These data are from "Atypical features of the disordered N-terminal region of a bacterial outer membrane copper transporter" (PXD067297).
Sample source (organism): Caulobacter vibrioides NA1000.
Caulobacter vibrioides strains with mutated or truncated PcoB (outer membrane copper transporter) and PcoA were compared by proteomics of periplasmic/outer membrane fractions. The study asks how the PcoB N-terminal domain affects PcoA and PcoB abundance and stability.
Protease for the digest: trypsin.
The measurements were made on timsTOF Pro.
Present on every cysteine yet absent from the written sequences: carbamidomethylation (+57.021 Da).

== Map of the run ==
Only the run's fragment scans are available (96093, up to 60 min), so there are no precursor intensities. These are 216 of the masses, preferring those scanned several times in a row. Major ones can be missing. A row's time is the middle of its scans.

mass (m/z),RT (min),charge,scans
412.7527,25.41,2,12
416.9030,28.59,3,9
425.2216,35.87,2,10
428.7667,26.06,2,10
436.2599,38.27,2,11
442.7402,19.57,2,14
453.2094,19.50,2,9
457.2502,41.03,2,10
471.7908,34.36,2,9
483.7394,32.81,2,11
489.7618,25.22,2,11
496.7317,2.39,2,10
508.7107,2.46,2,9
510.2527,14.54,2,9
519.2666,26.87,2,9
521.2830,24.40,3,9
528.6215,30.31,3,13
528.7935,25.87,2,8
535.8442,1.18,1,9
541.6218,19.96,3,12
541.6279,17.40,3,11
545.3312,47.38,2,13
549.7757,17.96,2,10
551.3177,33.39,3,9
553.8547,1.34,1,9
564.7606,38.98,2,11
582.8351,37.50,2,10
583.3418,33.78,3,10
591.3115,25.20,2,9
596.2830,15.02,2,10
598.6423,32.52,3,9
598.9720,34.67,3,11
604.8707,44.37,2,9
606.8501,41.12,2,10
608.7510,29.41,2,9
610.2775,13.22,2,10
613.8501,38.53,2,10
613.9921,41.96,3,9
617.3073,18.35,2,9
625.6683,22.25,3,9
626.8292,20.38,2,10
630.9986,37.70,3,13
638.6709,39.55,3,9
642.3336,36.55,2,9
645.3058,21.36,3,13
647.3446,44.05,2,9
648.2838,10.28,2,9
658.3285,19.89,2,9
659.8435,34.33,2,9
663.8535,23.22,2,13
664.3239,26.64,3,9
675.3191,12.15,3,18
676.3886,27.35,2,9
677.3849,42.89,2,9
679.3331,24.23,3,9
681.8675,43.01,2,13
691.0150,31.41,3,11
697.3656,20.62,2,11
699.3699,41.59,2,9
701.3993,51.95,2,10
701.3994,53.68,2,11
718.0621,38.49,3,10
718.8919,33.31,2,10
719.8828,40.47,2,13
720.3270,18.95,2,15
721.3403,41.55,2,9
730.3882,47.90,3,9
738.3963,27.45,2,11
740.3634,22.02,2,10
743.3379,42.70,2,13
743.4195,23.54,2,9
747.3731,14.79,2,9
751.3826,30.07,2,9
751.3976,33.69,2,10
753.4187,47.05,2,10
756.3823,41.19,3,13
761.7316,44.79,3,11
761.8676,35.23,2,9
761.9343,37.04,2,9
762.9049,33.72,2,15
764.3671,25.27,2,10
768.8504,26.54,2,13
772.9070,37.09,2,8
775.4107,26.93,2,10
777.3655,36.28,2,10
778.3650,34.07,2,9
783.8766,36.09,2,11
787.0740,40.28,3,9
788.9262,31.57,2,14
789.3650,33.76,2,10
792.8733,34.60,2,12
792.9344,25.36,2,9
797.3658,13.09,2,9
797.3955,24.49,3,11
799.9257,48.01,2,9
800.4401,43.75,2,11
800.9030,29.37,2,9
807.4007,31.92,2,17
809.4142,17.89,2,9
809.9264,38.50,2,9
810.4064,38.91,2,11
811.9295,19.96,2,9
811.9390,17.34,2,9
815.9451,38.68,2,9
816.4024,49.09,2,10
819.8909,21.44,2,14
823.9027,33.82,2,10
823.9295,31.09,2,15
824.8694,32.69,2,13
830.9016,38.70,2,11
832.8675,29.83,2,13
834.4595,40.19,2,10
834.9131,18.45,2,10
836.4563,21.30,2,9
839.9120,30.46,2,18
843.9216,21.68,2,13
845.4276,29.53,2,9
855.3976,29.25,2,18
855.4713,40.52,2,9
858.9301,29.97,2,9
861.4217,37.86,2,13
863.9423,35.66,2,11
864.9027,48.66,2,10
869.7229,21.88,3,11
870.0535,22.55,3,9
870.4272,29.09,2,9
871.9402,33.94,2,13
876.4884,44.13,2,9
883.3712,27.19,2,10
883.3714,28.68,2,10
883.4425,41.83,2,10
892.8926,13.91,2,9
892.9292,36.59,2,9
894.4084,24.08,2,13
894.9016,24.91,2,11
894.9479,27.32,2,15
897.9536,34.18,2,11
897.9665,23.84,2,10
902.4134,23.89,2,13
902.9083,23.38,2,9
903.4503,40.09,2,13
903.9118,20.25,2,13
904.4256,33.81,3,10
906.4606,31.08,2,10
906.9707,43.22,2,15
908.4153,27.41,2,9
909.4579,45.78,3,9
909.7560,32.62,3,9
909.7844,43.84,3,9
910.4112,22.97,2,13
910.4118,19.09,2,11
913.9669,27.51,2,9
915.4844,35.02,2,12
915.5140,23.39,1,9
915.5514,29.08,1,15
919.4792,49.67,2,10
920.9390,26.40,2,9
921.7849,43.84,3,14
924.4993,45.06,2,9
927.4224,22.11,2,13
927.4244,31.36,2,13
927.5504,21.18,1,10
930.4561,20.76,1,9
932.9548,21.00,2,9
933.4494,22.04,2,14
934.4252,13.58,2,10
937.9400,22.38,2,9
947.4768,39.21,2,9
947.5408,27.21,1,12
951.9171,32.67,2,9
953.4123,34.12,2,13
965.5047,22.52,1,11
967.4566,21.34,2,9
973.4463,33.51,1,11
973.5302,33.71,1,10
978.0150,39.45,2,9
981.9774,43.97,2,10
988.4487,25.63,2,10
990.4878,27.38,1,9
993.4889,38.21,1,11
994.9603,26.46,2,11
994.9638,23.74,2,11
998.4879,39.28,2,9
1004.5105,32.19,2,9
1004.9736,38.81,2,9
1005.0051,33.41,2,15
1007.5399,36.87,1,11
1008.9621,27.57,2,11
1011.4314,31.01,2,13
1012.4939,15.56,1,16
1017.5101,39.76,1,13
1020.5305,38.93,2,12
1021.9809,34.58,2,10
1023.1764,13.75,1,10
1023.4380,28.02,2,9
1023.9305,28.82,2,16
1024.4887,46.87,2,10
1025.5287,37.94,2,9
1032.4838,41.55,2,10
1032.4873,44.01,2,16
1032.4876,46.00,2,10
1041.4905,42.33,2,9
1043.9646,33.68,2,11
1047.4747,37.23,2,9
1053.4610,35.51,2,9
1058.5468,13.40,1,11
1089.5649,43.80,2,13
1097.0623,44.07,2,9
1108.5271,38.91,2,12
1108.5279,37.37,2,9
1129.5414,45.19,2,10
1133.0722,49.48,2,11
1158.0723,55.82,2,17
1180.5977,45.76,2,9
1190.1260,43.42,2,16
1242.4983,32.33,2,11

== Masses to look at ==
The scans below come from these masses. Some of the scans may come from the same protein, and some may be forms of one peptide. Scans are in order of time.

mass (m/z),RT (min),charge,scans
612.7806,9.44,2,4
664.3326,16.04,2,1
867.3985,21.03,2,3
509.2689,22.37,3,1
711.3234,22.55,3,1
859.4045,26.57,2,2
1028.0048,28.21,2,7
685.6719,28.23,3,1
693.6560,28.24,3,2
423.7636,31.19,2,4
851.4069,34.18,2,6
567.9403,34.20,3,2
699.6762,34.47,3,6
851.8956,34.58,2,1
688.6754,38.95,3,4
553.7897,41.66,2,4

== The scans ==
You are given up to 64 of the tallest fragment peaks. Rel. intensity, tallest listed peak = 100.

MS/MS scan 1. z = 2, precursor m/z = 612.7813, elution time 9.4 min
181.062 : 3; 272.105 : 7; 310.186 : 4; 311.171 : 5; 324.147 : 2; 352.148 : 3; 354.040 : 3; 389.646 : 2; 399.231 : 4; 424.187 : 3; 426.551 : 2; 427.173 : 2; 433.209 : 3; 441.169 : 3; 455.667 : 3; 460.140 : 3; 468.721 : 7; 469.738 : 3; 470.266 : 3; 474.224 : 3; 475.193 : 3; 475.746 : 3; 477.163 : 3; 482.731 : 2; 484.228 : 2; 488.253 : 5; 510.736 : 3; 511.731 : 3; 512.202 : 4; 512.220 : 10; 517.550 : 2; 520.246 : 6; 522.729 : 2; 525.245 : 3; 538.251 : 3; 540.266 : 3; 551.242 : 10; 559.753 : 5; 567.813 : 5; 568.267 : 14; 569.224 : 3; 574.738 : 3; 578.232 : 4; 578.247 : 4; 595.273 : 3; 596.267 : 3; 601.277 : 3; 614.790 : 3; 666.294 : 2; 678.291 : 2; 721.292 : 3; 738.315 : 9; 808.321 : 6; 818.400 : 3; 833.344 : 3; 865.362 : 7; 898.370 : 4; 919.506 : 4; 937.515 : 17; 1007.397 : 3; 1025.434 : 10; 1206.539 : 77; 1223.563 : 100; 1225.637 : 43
Ions assigned:
b3-18	310.186
b3-17	311.171
b4	399.231
b8-18^2+	424.187
b9-17^2+	474.224
b9^2+	482.731
y5	488.253
b11-17^2+	559.753
b11^2+	568.267
y8-18	808.321
y10	1025.434
Top candidate: KAQAEGQQVGNA and an aluminium ion in place of three protons (+23.958 Da), position not fixed by the fragments
How sure: possible
Alternatives: none close

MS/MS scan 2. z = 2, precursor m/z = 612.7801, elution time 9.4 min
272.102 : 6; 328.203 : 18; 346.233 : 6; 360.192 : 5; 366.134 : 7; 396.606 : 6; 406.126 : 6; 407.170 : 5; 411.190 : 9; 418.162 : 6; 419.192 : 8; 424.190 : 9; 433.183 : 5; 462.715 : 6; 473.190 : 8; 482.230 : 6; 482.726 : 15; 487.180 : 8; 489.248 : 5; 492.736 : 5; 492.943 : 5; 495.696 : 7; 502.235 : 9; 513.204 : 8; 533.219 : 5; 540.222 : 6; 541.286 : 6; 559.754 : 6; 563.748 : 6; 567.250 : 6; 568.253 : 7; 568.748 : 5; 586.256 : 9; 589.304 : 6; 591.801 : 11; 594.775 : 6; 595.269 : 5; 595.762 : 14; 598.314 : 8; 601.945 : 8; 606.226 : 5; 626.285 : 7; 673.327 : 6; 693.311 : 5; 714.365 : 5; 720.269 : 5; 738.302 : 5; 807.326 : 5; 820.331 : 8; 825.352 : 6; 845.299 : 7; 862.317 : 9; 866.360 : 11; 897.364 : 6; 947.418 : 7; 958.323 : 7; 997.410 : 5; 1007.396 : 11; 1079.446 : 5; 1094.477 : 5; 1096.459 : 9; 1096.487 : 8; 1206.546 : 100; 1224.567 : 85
Ions assigned:
b3	328.203
y4	360.192
b8-18^2+	424.190
b8^2+	433.183
b9^2+	482.726
b10-18^2+	502.235
b11-17^2+	559.754
b11^2+	568.253
y7	673.327
y9	897.364
b9-17	947.418
y10-18	1007.396
y11-17	1079.446
y11	1096.459
Top candidate: KAQAEGQQVGNA and an aluminium ion in place of three protons (+23.958 Da), position not fixed by the fragments
How sure: probable
Alternatives: none close

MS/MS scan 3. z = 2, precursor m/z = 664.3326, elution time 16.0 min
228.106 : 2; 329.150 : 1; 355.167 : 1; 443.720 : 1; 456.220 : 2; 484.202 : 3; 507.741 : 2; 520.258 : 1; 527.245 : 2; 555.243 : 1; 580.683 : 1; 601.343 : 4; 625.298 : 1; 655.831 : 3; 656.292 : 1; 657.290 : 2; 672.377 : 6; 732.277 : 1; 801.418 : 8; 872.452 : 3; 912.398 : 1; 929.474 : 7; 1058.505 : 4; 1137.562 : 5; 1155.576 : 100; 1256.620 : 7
Ions assigned:
int. PEGAE	484.202
b6	527.245
int. PEGAEA	555.243
y6	601.343
parent-17^2+	655.831
b7	656.292
y7	672.377
y8	801.418
y9	872.452
b10	912.398
y10	929.474
y11	1058.505
y12-18	1137.562
y12	1155.576
y13	1256.620
Top candidate: ATPEGAEAGQAGIR
How sure: confident
Alternatives: none close

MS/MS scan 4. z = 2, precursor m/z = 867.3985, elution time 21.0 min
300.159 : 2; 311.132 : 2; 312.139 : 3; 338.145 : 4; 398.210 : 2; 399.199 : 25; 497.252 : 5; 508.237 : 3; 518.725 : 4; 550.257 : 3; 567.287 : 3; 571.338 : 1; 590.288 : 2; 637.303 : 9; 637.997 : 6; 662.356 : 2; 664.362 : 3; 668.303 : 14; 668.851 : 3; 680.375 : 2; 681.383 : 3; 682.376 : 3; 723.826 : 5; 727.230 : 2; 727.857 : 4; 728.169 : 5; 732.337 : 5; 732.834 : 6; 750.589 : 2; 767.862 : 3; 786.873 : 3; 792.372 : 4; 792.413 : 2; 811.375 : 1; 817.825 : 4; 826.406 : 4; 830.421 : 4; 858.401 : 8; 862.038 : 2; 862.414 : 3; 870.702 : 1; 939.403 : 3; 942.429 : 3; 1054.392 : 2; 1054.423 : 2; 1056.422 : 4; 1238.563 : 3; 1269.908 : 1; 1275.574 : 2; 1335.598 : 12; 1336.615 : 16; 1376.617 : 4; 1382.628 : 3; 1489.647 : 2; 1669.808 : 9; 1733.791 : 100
Ions assigned:
b5	399.199
b7-17	550.257
b7	567.287
b8-18	662.356
y12^2+	668.303
b8	680.375
y13-17^2+	723.826
y13^2+	732.337
y13^2+ 13C	732.834
y14^2+	767.862
y7	792.372
parent-18^2+	858.401
y8	939.403
b10	942.429
y9	1054.423
y11	1238.563
y12	1335.598
parent	1733.791
Top candidate: AGAAQPAIDM(ox)GVEM(ox)NAR
How sure: confident
Alternatives: none close

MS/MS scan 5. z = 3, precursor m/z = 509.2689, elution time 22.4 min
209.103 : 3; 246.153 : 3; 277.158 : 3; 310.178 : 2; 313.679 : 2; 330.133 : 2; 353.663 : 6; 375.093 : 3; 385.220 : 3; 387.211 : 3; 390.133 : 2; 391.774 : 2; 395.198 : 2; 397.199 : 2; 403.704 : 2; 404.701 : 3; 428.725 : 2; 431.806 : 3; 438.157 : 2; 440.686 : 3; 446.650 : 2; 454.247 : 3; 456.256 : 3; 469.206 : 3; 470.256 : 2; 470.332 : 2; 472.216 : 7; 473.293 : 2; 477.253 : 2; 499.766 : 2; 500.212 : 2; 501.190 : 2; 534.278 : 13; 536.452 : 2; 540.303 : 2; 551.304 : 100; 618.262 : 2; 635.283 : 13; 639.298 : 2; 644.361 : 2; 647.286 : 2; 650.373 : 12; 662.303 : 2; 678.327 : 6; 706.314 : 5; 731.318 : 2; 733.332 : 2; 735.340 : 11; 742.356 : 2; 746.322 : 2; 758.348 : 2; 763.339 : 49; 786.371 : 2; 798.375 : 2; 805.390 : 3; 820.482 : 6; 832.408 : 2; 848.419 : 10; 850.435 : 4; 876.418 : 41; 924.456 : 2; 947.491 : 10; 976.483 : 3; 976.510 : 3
Ions assigned:
int. AH	209.103
y2	246.153
b6^2+	353.663
y4	454.247
b4	472.216
y5-17	534.278
y5	551.304
b5-17	618.262
b5	635.283
y6	650.373
b6	706.314
a7	735.340
b7-17	746.322
b7	763.339
y8	820.482
b8	876.418
Top candidate: RAEDYAGLVPAHAR
How sure: confident
Alternatives: none close

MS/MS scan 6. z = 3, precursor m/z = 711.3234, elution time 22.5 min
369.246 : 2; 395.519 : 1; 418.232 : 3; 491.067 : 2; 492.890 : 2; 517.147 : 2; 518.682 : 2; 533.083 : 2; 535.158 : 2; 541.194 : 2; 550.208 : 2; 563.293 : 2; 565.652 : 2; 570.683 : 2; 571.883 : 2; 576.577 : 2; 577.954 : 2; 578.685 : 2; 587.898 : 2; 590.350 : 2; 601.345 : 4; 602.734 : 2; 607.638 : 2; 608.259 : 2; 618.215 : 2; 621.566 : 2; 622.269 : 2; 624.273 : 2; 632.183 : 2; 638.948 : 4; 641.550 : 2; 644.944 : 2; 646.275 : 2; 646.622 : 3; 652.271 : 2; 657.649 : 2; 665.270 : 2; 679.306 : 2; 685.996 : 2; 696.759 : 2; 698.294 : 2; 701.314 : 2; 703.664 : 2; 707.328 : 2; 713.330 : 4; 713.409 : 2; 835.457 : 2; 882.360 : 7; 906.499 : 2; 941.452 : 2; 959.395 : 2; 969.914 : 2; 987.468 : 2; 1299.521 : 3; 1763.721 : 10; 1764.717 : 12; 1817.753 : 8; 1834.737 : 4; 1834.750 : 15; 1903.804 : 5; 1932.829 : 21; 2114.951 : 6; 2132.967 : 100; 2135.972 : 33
Ions assigned: no assignments
Top candidate: no confident match

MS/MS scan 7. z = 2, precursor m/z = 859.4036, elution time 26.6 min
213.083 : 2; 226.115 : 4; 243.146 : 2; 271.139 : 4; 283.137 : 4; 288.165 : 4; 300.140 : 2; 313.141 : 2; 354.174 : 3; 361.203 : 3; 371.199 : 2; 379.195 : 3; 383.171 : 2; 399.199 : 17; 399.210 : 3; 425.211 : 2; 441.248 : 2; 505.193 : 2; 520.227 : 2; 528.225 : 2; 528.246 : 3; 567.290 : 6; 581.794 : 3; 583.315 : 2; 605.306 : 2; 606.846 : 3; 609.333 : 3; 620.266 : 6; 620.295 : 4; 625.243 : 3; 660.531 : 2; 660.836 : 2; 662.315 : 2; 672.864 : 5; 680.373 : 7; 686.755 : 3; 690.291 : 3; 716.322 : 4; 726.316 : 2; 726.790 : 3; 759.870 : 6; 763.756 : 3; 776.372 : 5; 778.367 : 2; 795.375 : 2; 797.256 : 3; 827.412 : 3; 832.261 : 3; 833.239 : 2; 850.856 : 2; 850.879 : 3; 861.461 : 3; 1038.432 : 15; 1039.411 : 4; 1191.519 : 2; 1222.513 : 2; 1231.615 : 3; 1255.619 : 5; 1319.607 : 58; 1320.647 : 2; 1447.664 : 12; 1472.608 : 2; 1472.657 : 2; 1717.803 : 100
Relative to scan 4, this peptide measures about 15.99 Da lighter. The peaks in common include that scan's b5, b7 and b8. Moved by the same mass: scan 4's y7 to 776.372, y9 to 1038.432, y12 to 1319.607.
Ions assigned:
a4	243.146
b4	271.139
b5	399.199
b7	567.290
b8	680.373
y7	776.372
b9-17	778.367
y15^2+	795.375
y9	1038.432
y12	1319.607
y13	1447.664
b15	1472.657
parent	1717.803
Top candidate: AGAAQPAIDM(ox)GVEMNAR
How sure: confident
Alternatives: none close

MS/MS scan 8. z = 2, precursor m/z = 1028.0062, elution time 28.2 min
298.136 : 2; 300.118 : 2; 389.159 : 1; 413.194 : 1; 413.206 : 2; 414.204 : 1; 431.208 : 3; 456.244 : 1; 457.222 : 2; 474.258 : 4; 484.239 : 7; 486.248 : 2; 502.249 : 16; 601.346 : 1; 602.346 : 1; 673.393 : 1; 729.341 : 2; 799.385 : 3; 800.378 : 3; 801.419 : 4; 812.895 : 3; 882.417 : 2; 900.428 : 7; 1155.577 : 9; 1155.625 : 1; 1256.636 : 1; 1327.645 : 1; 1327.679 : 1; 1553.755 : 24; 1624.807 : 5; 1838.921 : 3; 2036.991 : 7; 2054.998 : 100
Against scan 3, this peptide measures about 727.35 Da heavier. Recurring here: scan 3's y6, y8, y12 and y13.
Ions assigned:
b3-18	300.118
b4-18	413.206
b4	431.208
y10-18^2+	456.244
a5	474.258
b5-18	484.239
b5	502.249
y6	601.346
b8	799.385
y8	801.419
y17^2+	812.895
b9-18	882.417
b9	900.428
y12	1155.577
y13	1256.636
y14	1327.645
y16	1553.755
y17	1624.807
y19	1838.921
parent	2054.998
Top candidate: TDTIAPEATPEGAEAGQAGIR
How sure: probable
Alternatives: none close

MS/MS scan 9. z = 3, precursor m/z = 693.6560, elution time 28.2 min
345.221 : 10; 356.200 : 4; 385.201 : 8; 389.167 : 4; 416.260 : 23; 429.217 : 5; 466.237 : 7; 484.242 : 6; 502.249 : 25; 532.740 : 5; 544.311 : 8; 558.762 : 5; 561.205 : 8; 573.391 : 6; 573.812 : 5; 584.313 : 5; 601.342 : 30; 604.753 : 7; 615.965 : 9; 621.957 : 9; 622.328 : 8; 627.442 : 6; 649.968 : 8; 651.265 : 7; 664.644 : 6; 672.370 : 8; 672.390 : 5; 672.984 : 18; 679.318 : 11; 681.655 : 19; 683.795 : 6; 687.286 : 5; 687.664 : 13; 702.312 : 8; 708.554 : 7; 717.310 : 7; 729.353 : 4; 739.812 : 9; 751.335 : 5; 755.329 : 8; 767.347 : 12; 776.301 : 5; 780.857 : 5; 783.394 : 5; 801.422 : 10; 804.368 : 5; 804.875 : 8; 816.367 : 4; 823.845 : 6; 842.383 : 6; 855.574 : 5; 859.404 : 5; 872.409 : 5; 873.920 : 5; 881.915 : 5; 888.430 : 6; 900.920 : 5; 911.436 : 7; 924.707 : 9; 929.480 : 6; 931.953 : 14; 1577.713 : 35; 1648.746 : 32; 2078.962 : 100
Relative to scan 8, the neutral mass is about 23.95 Da heavier. Recurring here: that scan's b5, y6 and y8. Moved by the same mass: that scan's y16 to 1577.713, y17 to 1648.746.
Ions assigned:
y3	345.221
y4	416.260
b5-18	484.242
b5	502.249
y5	544.311
y6-17	584.313
y6	601.342
y7	672.370
parent-18^3+	687.664
y16-17^2+	780.857
y8	801.422
y17-17^2+	816.367
y18-18^2+	872.409
y10	929.480
y19^2+	931.953
y16	1577.713
y17	1648.746
parent	2078.962
Top candidate: TDTIAPEATPEGAEAGQAGIR plus an aluminium ion in place of three protons (+23.958 Da), site not determined
How sure: probable
Alternatives: none close

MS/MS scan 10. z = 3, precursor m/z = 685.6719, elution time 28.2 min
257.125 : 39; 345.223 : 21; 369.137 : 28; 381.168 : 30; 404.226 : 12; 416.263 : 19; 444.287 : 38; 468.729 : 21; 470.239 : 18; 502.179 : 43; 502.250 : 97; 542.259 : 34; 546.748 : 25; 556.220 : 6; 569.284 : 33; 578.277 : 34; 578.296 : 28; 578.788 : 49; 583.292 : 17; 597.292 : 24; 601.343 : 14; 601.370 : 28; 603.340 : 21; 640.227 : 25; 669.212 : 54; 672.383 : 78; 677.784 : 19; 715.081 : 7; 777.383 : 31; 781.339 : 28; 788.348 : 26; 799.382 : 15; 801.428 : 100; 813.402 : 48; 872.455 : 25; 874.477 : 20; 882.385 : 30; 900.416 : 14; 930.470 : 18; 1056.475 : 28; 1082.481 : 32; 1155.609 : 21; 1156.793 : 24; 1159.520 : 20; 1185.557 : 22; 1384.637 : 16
Same neutral mass as scan 8, at another charge and at about the same time. Shared peaks include scan 8's b5, b8, b9, y6 and y8.
Ions assigned:
int. AGQ	257.125
y3	345.223
y4	416.263
b5	502.250
y12-18^2+	569.284
y12^2+	578.296
y6	601.343
y7	672.383
y16^2+	777.383
b8	799.382
y8	801.428
y9	872.455
b9	900.416
Top candidate: TDTIAPEATPEGAEAGQAGIR
How sure: probable
Alternatives: none close

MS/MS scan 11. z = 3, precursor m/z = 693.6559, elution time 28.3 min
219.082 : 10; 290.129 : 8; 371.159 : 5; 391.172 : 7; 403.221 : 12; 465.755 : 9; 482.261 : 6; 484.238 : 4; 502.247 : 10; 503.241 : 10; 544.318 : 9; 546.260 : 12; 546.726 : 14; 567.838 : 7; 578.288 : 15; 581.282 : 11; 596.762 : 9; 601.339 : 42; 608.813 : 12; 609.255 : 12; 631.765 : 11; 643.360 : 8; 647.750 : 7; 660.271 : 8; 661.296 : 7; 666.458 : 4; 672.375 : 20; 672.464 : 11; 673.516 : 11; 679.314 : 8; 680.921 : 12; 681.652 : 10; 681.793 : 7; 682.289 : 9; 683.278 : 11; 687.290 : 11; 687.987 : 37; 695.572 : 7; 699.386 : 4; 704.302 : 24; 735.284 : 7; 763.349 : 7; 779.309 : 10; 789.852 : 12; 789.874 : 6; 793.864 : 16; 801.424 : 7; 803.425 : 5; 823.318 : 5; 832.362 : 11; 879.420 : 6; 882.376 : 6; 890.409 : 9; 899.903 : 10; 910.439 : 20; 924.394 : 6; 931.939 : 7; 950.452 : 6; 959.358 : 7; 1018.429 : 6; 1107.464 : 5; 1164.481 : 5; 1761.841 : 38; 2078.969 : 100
Ions assigned:
a3	290.129
b5-18	484.238
b5	502.247
y5	544.318
y12^2+	578.288
b6-18	581.282
y6	601.339
y7	672.375
parent-17^3+	687.987
y8	801.424
b9	924.394
y19^2+	931.939
y18	1761.841
Top candidate: TDTIAPEATPEGAEAGQAGIR and an aluminium ion in place of three protons (+23.958 Da), position not fixed by the fragments
How sure: possible
Alternatives: none close

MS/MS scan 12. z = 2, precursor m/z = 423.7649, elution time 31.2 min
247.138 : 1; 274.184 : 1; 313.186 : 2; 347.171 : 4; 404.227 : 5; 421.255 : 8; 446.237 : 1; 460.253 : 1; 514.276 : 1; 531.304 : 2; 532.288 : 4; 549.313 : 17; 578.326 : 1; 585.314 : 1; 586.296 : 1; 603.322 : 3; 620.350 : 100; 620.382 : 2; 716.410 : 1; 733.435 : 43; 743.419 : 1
Ions assigned:
y2	274.184
int. LAQ	313.186
int. AQF	347.171
y3-17	404.227
y3	421.255
int. AQFV	446.237
int. LAQF	460.253
y4-18	531.304
y4-17	532.288
y4	549.313
y5-17	603.322
y5	620.350
y6-17	716.410
y6	733.435
Top candidate: ILAQFVR
How sure: confident
Alternatives: none close

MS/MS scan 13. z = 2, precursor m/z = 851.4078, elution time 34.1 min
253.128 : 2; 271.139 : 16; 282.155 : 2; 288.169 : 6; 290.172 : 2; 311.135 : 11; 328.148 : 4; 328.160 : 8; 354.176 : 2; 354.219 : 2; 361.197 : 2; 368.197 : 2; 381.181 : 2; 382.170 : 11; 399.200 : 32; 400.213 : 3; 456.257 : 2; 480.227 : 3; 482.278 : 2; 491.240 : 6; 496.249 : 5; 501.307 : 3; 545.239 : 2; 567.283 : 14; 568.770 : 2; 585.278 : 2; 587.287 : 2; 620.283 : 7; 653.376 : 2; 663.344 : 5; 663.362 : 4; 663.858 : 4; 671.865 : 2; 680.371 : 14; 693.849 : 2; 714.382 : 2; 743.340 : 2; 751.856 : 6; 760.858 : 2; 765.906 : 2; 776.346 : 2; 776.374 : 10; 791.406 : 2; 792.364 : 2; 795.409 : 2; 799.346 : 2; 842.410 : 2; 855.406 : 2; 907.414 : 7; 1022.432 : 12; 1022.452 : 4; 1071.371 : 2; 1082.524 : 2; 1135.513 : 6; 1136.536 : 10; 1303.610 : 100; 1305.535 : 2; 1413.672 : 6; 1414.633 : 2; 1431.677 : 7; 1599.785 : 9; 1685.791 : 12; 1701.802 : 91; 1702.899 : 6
Against scan 7, the neutral mass is about 15.99 Da lighter. The peaks in common include that scan's b4, b5, b7, b8 and y7. Shifted by that mass: that scan's y9 to 1022.432, y12 to 1303.610, y13 to 1431.677.
Ions assigned:
b4-18	253.128
b4	271.139
int. GAAQ	328.160
b5-18	381.181
b5-17	382.170
b5	399.200
y4	491.240
b6	496.249
b7	567.283
y5	620.283
b8-17	663.344
b8	680.371
y14-17^2+	743.340
y14^2+	751.856
y7	776.374
b9	795.409
parent-18^2+	842.410
y8	907.414
y9	1022.432
b12	1082.524
y10	1135.513
y12	1303.610
y13-18	1413.672
y13-17	1414.633
y13	1431.677
parent	1701.802
Top candidate: AGAAQPAIDMGVEMNAR
How sure: confident
Alternatives: none close

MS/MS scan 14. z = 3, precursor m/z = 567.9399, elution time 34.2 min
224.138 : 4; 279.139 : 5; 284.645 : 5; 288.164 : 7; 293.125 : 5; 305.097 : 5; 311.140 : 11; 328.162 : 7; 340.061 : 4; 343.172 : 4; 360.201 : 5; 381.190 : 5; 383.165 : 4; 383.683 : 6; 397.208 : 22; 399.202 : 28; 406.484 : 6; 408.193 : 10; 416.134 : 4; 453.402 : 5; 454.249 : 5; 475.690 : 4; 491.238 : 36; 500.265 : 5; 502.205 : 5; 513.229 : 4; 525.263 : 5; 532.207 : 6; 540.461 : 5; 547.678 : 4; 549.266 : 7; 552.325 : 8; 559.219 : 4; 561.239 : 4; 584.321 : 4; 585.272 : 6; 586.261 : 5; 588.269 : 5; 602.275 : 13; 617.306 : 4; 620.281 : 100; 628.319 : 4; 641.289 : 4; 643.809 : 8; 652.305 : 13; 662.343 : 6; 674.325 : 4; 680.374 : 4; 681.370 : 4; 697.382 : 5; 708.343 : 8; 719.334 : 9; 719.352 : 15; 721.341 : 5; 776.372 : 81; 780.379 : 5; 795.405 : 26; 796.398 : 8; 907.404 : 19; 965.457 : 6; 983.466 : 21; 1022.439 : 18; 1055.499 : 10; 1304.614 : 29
Same neutral mass as scan 13, at another charge and at about the same time. The peaks in common include scan 13's b5, b8, b9, y4, y5, y7, y8 and y9.
Ions assigned:
int. GAAQ	328.162
y3-17	343.172
y3	360.201
b5-18	381.190
int. PAID	397.208
b5	399.202
y4	491.238
int. PAIDMG	585.272
y5-18	602.275
y5	620.281
y12-17^2+	643.809
y12^2+	652.305
b8	680.374
y6	719.352
y7	776.372
b9	795.405
y8	907.404
b11-18	965.457
b11	983.466
y9	1022.439
Top candidate: AGAAQPAIDMGVEMNAR
How sure: confident
Alternatives: none close

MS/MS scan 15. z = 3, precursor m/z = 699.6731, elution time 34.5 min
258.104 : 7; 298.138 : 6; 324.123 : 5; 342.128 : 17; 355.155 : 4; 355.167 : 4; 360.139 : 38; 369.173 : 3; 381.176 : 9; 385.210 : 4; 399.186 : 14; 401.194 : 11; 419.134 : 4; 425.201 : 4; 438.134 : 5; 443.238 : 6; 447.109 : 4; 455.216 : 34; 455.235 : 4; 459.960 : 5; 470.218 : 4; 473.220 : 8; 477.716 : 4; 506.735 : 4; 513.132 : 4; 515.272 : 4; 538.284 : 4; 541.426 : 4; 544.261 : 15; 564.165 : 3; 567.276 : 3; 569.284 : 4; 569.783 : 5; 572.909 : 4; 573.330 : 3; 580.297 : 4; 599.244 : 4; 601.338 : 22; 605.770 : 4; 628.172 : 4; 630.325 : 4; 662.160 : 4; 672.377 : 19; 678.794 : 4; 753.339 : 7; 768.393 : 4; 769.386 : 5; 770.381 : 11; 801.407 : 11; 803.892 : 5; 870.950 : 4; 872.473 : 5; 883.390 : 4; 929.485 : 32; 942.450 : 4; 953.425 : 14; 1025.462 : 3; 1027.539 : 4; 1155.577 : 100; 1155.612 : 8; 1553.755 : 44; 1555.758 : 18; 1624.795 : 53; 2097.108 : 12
Compared with scan 8, the neutral mass is about 42.00 Da heavier. The peaks in common include scan 8's y6, y8, y12, y16 and y17. Shifted by that mass: that scan's b5 to 544.261.
Ions assigned:
int. APE	298.138
b3-18	342.128
b3	360.139
int. PEAT	399.186
b4-18	455.216
b4	473.220
b5	544.261
y12-18^2+	569.284
y12-17^2+	569.783
y6	601.338
y7	672.377
y8	801.407
y17-18^2+	803.892
y9	872.473
y10	929.485
b9	942.450
y12	1155.577
y16	1553.755
y17	1624.795
Top candidate: (ac)-TDTIAPEATPEGAEAGQAGIR
How sure: probable
Alternatives: none close

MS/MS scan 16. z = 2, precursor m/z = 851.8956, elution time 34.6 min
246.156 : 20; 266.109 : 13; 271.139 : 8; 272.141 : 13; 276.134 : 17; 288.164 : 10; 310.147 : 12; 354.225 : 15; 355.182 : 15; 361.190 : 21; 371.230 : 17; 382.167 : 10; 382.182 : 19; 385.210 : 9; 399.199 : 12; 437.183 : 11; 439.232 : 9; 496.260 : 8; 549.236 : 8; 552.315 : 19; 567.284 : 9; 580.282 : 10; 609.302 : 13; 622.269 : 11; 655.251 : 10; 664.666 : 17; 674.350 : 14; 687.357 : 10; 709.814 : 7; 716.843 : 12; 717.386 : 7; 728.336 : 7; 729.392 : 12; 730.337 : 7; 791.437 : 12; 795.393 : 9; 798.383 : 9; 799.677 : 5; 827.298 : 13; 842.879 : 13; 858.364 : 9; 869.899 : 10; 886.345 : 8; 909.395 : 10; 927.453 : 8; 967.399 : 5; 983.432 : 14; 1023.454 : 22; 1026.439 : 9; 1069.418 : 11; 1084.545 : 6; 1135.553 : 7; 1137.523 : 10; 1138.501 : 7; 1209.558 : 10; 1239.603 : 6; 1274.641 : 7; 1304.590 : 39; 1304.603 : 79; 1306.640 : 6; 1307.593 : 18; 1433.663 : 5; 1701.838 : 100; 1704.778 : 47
Relative to scan 13, the neutral mass is about 0.98 Da heavier. Recurring here: scan 13's b4, b5, b6, b7 and b9. Shifted by that mass: that scan's y12 to 1304.603.
Ions assigned:
y2	246.156
b4	271.139
y3	361.190
b5-17	382.167
b5	399.199
b6	496.260
b7	567.284
y13^2+	716.843
b9	795.393
parent-18^2+	842.879
b10-17	909.395
y12	1304.603
Top candidate: AGAAQPAIDMGVEMN(deam)AR
How sure: possible
Alternatives: none close

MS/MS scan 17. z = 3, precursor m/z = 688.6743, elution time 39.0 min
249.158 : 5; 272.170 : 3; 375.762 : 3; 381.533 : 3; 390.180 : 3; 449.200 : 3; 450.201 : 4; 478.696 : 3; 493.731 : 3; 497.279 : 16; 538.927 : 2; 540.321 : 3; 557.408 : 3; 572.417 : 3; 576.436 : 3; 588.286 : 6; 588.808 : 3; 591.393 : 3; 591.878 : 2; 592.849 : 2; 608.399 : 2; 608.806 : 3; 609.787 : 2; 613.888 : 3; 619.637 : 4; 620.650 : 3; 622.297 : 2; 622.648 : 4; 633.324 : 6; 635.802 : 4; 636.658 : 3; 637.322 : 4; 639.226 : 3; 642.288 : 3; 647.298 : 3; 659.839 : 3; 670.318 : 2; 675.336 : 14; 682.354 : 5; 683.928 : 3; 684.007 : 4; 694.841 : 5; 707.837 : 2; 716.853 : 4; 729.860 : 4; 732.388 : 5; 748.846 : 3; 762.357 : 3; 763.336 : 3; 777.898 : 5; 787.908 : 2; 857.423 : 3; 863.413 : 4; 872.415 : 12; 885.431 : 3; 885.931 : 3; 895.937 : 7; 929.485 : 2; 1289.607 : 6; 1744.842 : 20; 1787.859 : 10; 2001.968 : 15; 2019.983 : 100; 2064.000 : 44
Ions assigned: no assignments
Top candidate: none found

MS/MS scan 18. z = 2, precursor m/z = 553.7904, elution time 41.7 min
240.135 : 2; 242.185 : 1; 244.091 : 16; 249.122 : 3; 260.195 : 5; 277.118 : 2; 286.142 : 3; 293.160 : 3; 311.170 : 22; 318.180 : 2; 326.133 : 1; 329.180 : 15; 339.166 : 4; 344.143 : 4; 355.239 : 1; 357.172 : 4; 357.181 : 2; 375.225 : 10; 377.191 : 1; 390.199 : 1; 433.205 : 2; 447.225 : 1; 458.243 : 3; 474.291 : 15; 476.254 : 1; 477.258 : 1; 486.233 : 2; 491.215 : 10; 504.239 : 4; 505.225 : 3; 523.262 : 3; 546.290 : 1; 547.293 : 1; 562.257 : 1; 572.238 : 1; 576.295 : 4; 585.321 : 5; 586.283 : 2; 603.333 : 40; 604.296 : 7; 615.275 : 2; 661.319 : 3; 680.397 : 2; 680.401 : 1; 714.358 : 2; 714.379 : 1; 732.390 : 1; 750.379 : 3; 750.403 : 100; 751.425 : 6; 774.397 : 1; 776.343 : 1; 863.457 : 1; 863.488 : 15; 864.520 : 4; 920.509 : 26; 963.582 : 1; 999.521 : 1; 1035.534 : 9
Ions assigned:
y2-18	242.185
b3	244.091
int. FE-28	249.122
y2	260.195
int. FE	277.118
y5-18^2+	293.160
int. GLF	318.180
int. EVD-18	326.133
a4	329.180
b4-18	339.166
int. EVD	344.143
b4	357.181
y3	375.225
int. LFE	390.199
int. DGLF	433.205
int. GLFE	447.225
y4	474.291
b5-18	486.233
int. FEVD	491.215
b5	504.239
y5-18	585.321
y5	603.333
b6-18	615.275
b7-18	714.358
y6-18	732.390
y6	750.403
y7	863.488
y8	920.509
y9	1035.534
Top candidate: ADGLFEVDLK
How sure: confident
Alternatives: none close

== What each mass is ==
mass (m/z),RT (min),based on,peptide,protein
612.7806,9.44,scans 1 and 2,KAQAEGQQVGNA with an aluminium ion in place of three protons (+23.958 Da); the site is not settled,secB
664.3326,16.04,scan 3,ATPEGAEAGQAGIR,secB
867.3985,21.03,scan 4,AGAAQPAIDM(ox)GVEM(ox)NAR,secB
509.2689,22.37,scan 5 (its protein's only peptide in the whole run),RAEDYAGLVPAHAR,flmD (rests on one peptide)
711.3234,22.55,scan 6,unknown,-
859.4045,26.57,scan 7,AGAAQPAIDM(ox)GVEMNAR,secB
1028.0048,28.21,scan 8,TDTIAPEATPEGAEAGQAGIR,secB
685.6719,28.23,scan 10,TDTIAPEATPEGAEAGQAGIR,secB
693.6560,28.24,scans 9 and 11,TDTIAPEATPEGAEAGQAGIR with an aluminium ion in place of three protons (+23.958 Da) (unlocalised),secB
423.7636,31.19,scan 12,ILAQFVR,secB
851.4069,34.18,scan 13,AGAAQPAIDMGVEMNAR,secB
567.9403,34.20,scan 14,AGAAQPAIDMGVEMNAR,secB
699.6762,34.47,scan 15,(ac)-TDTIAPEATPEGAEAGQAGIR,secB
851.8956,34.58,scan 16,AGAAQPAIDMGVEMN(deam)AR (uncertain),"secB, if the peptide is right"
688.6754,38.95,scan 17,unknown,-
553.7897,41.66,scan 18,ADGLFEVDLK,secB

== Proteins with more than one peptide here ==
- Scans 2, 3, 4, 7, 8, 9, 10, 12, 13, 14, 15 and 18: 6 peptides of Protein-export protein SecB (secB, B8GW20). These scans cover residues 2-29, 44-60, 63-72 and 152-163 of its 163 residues. Scans 1, 11 and 16 may belong here too.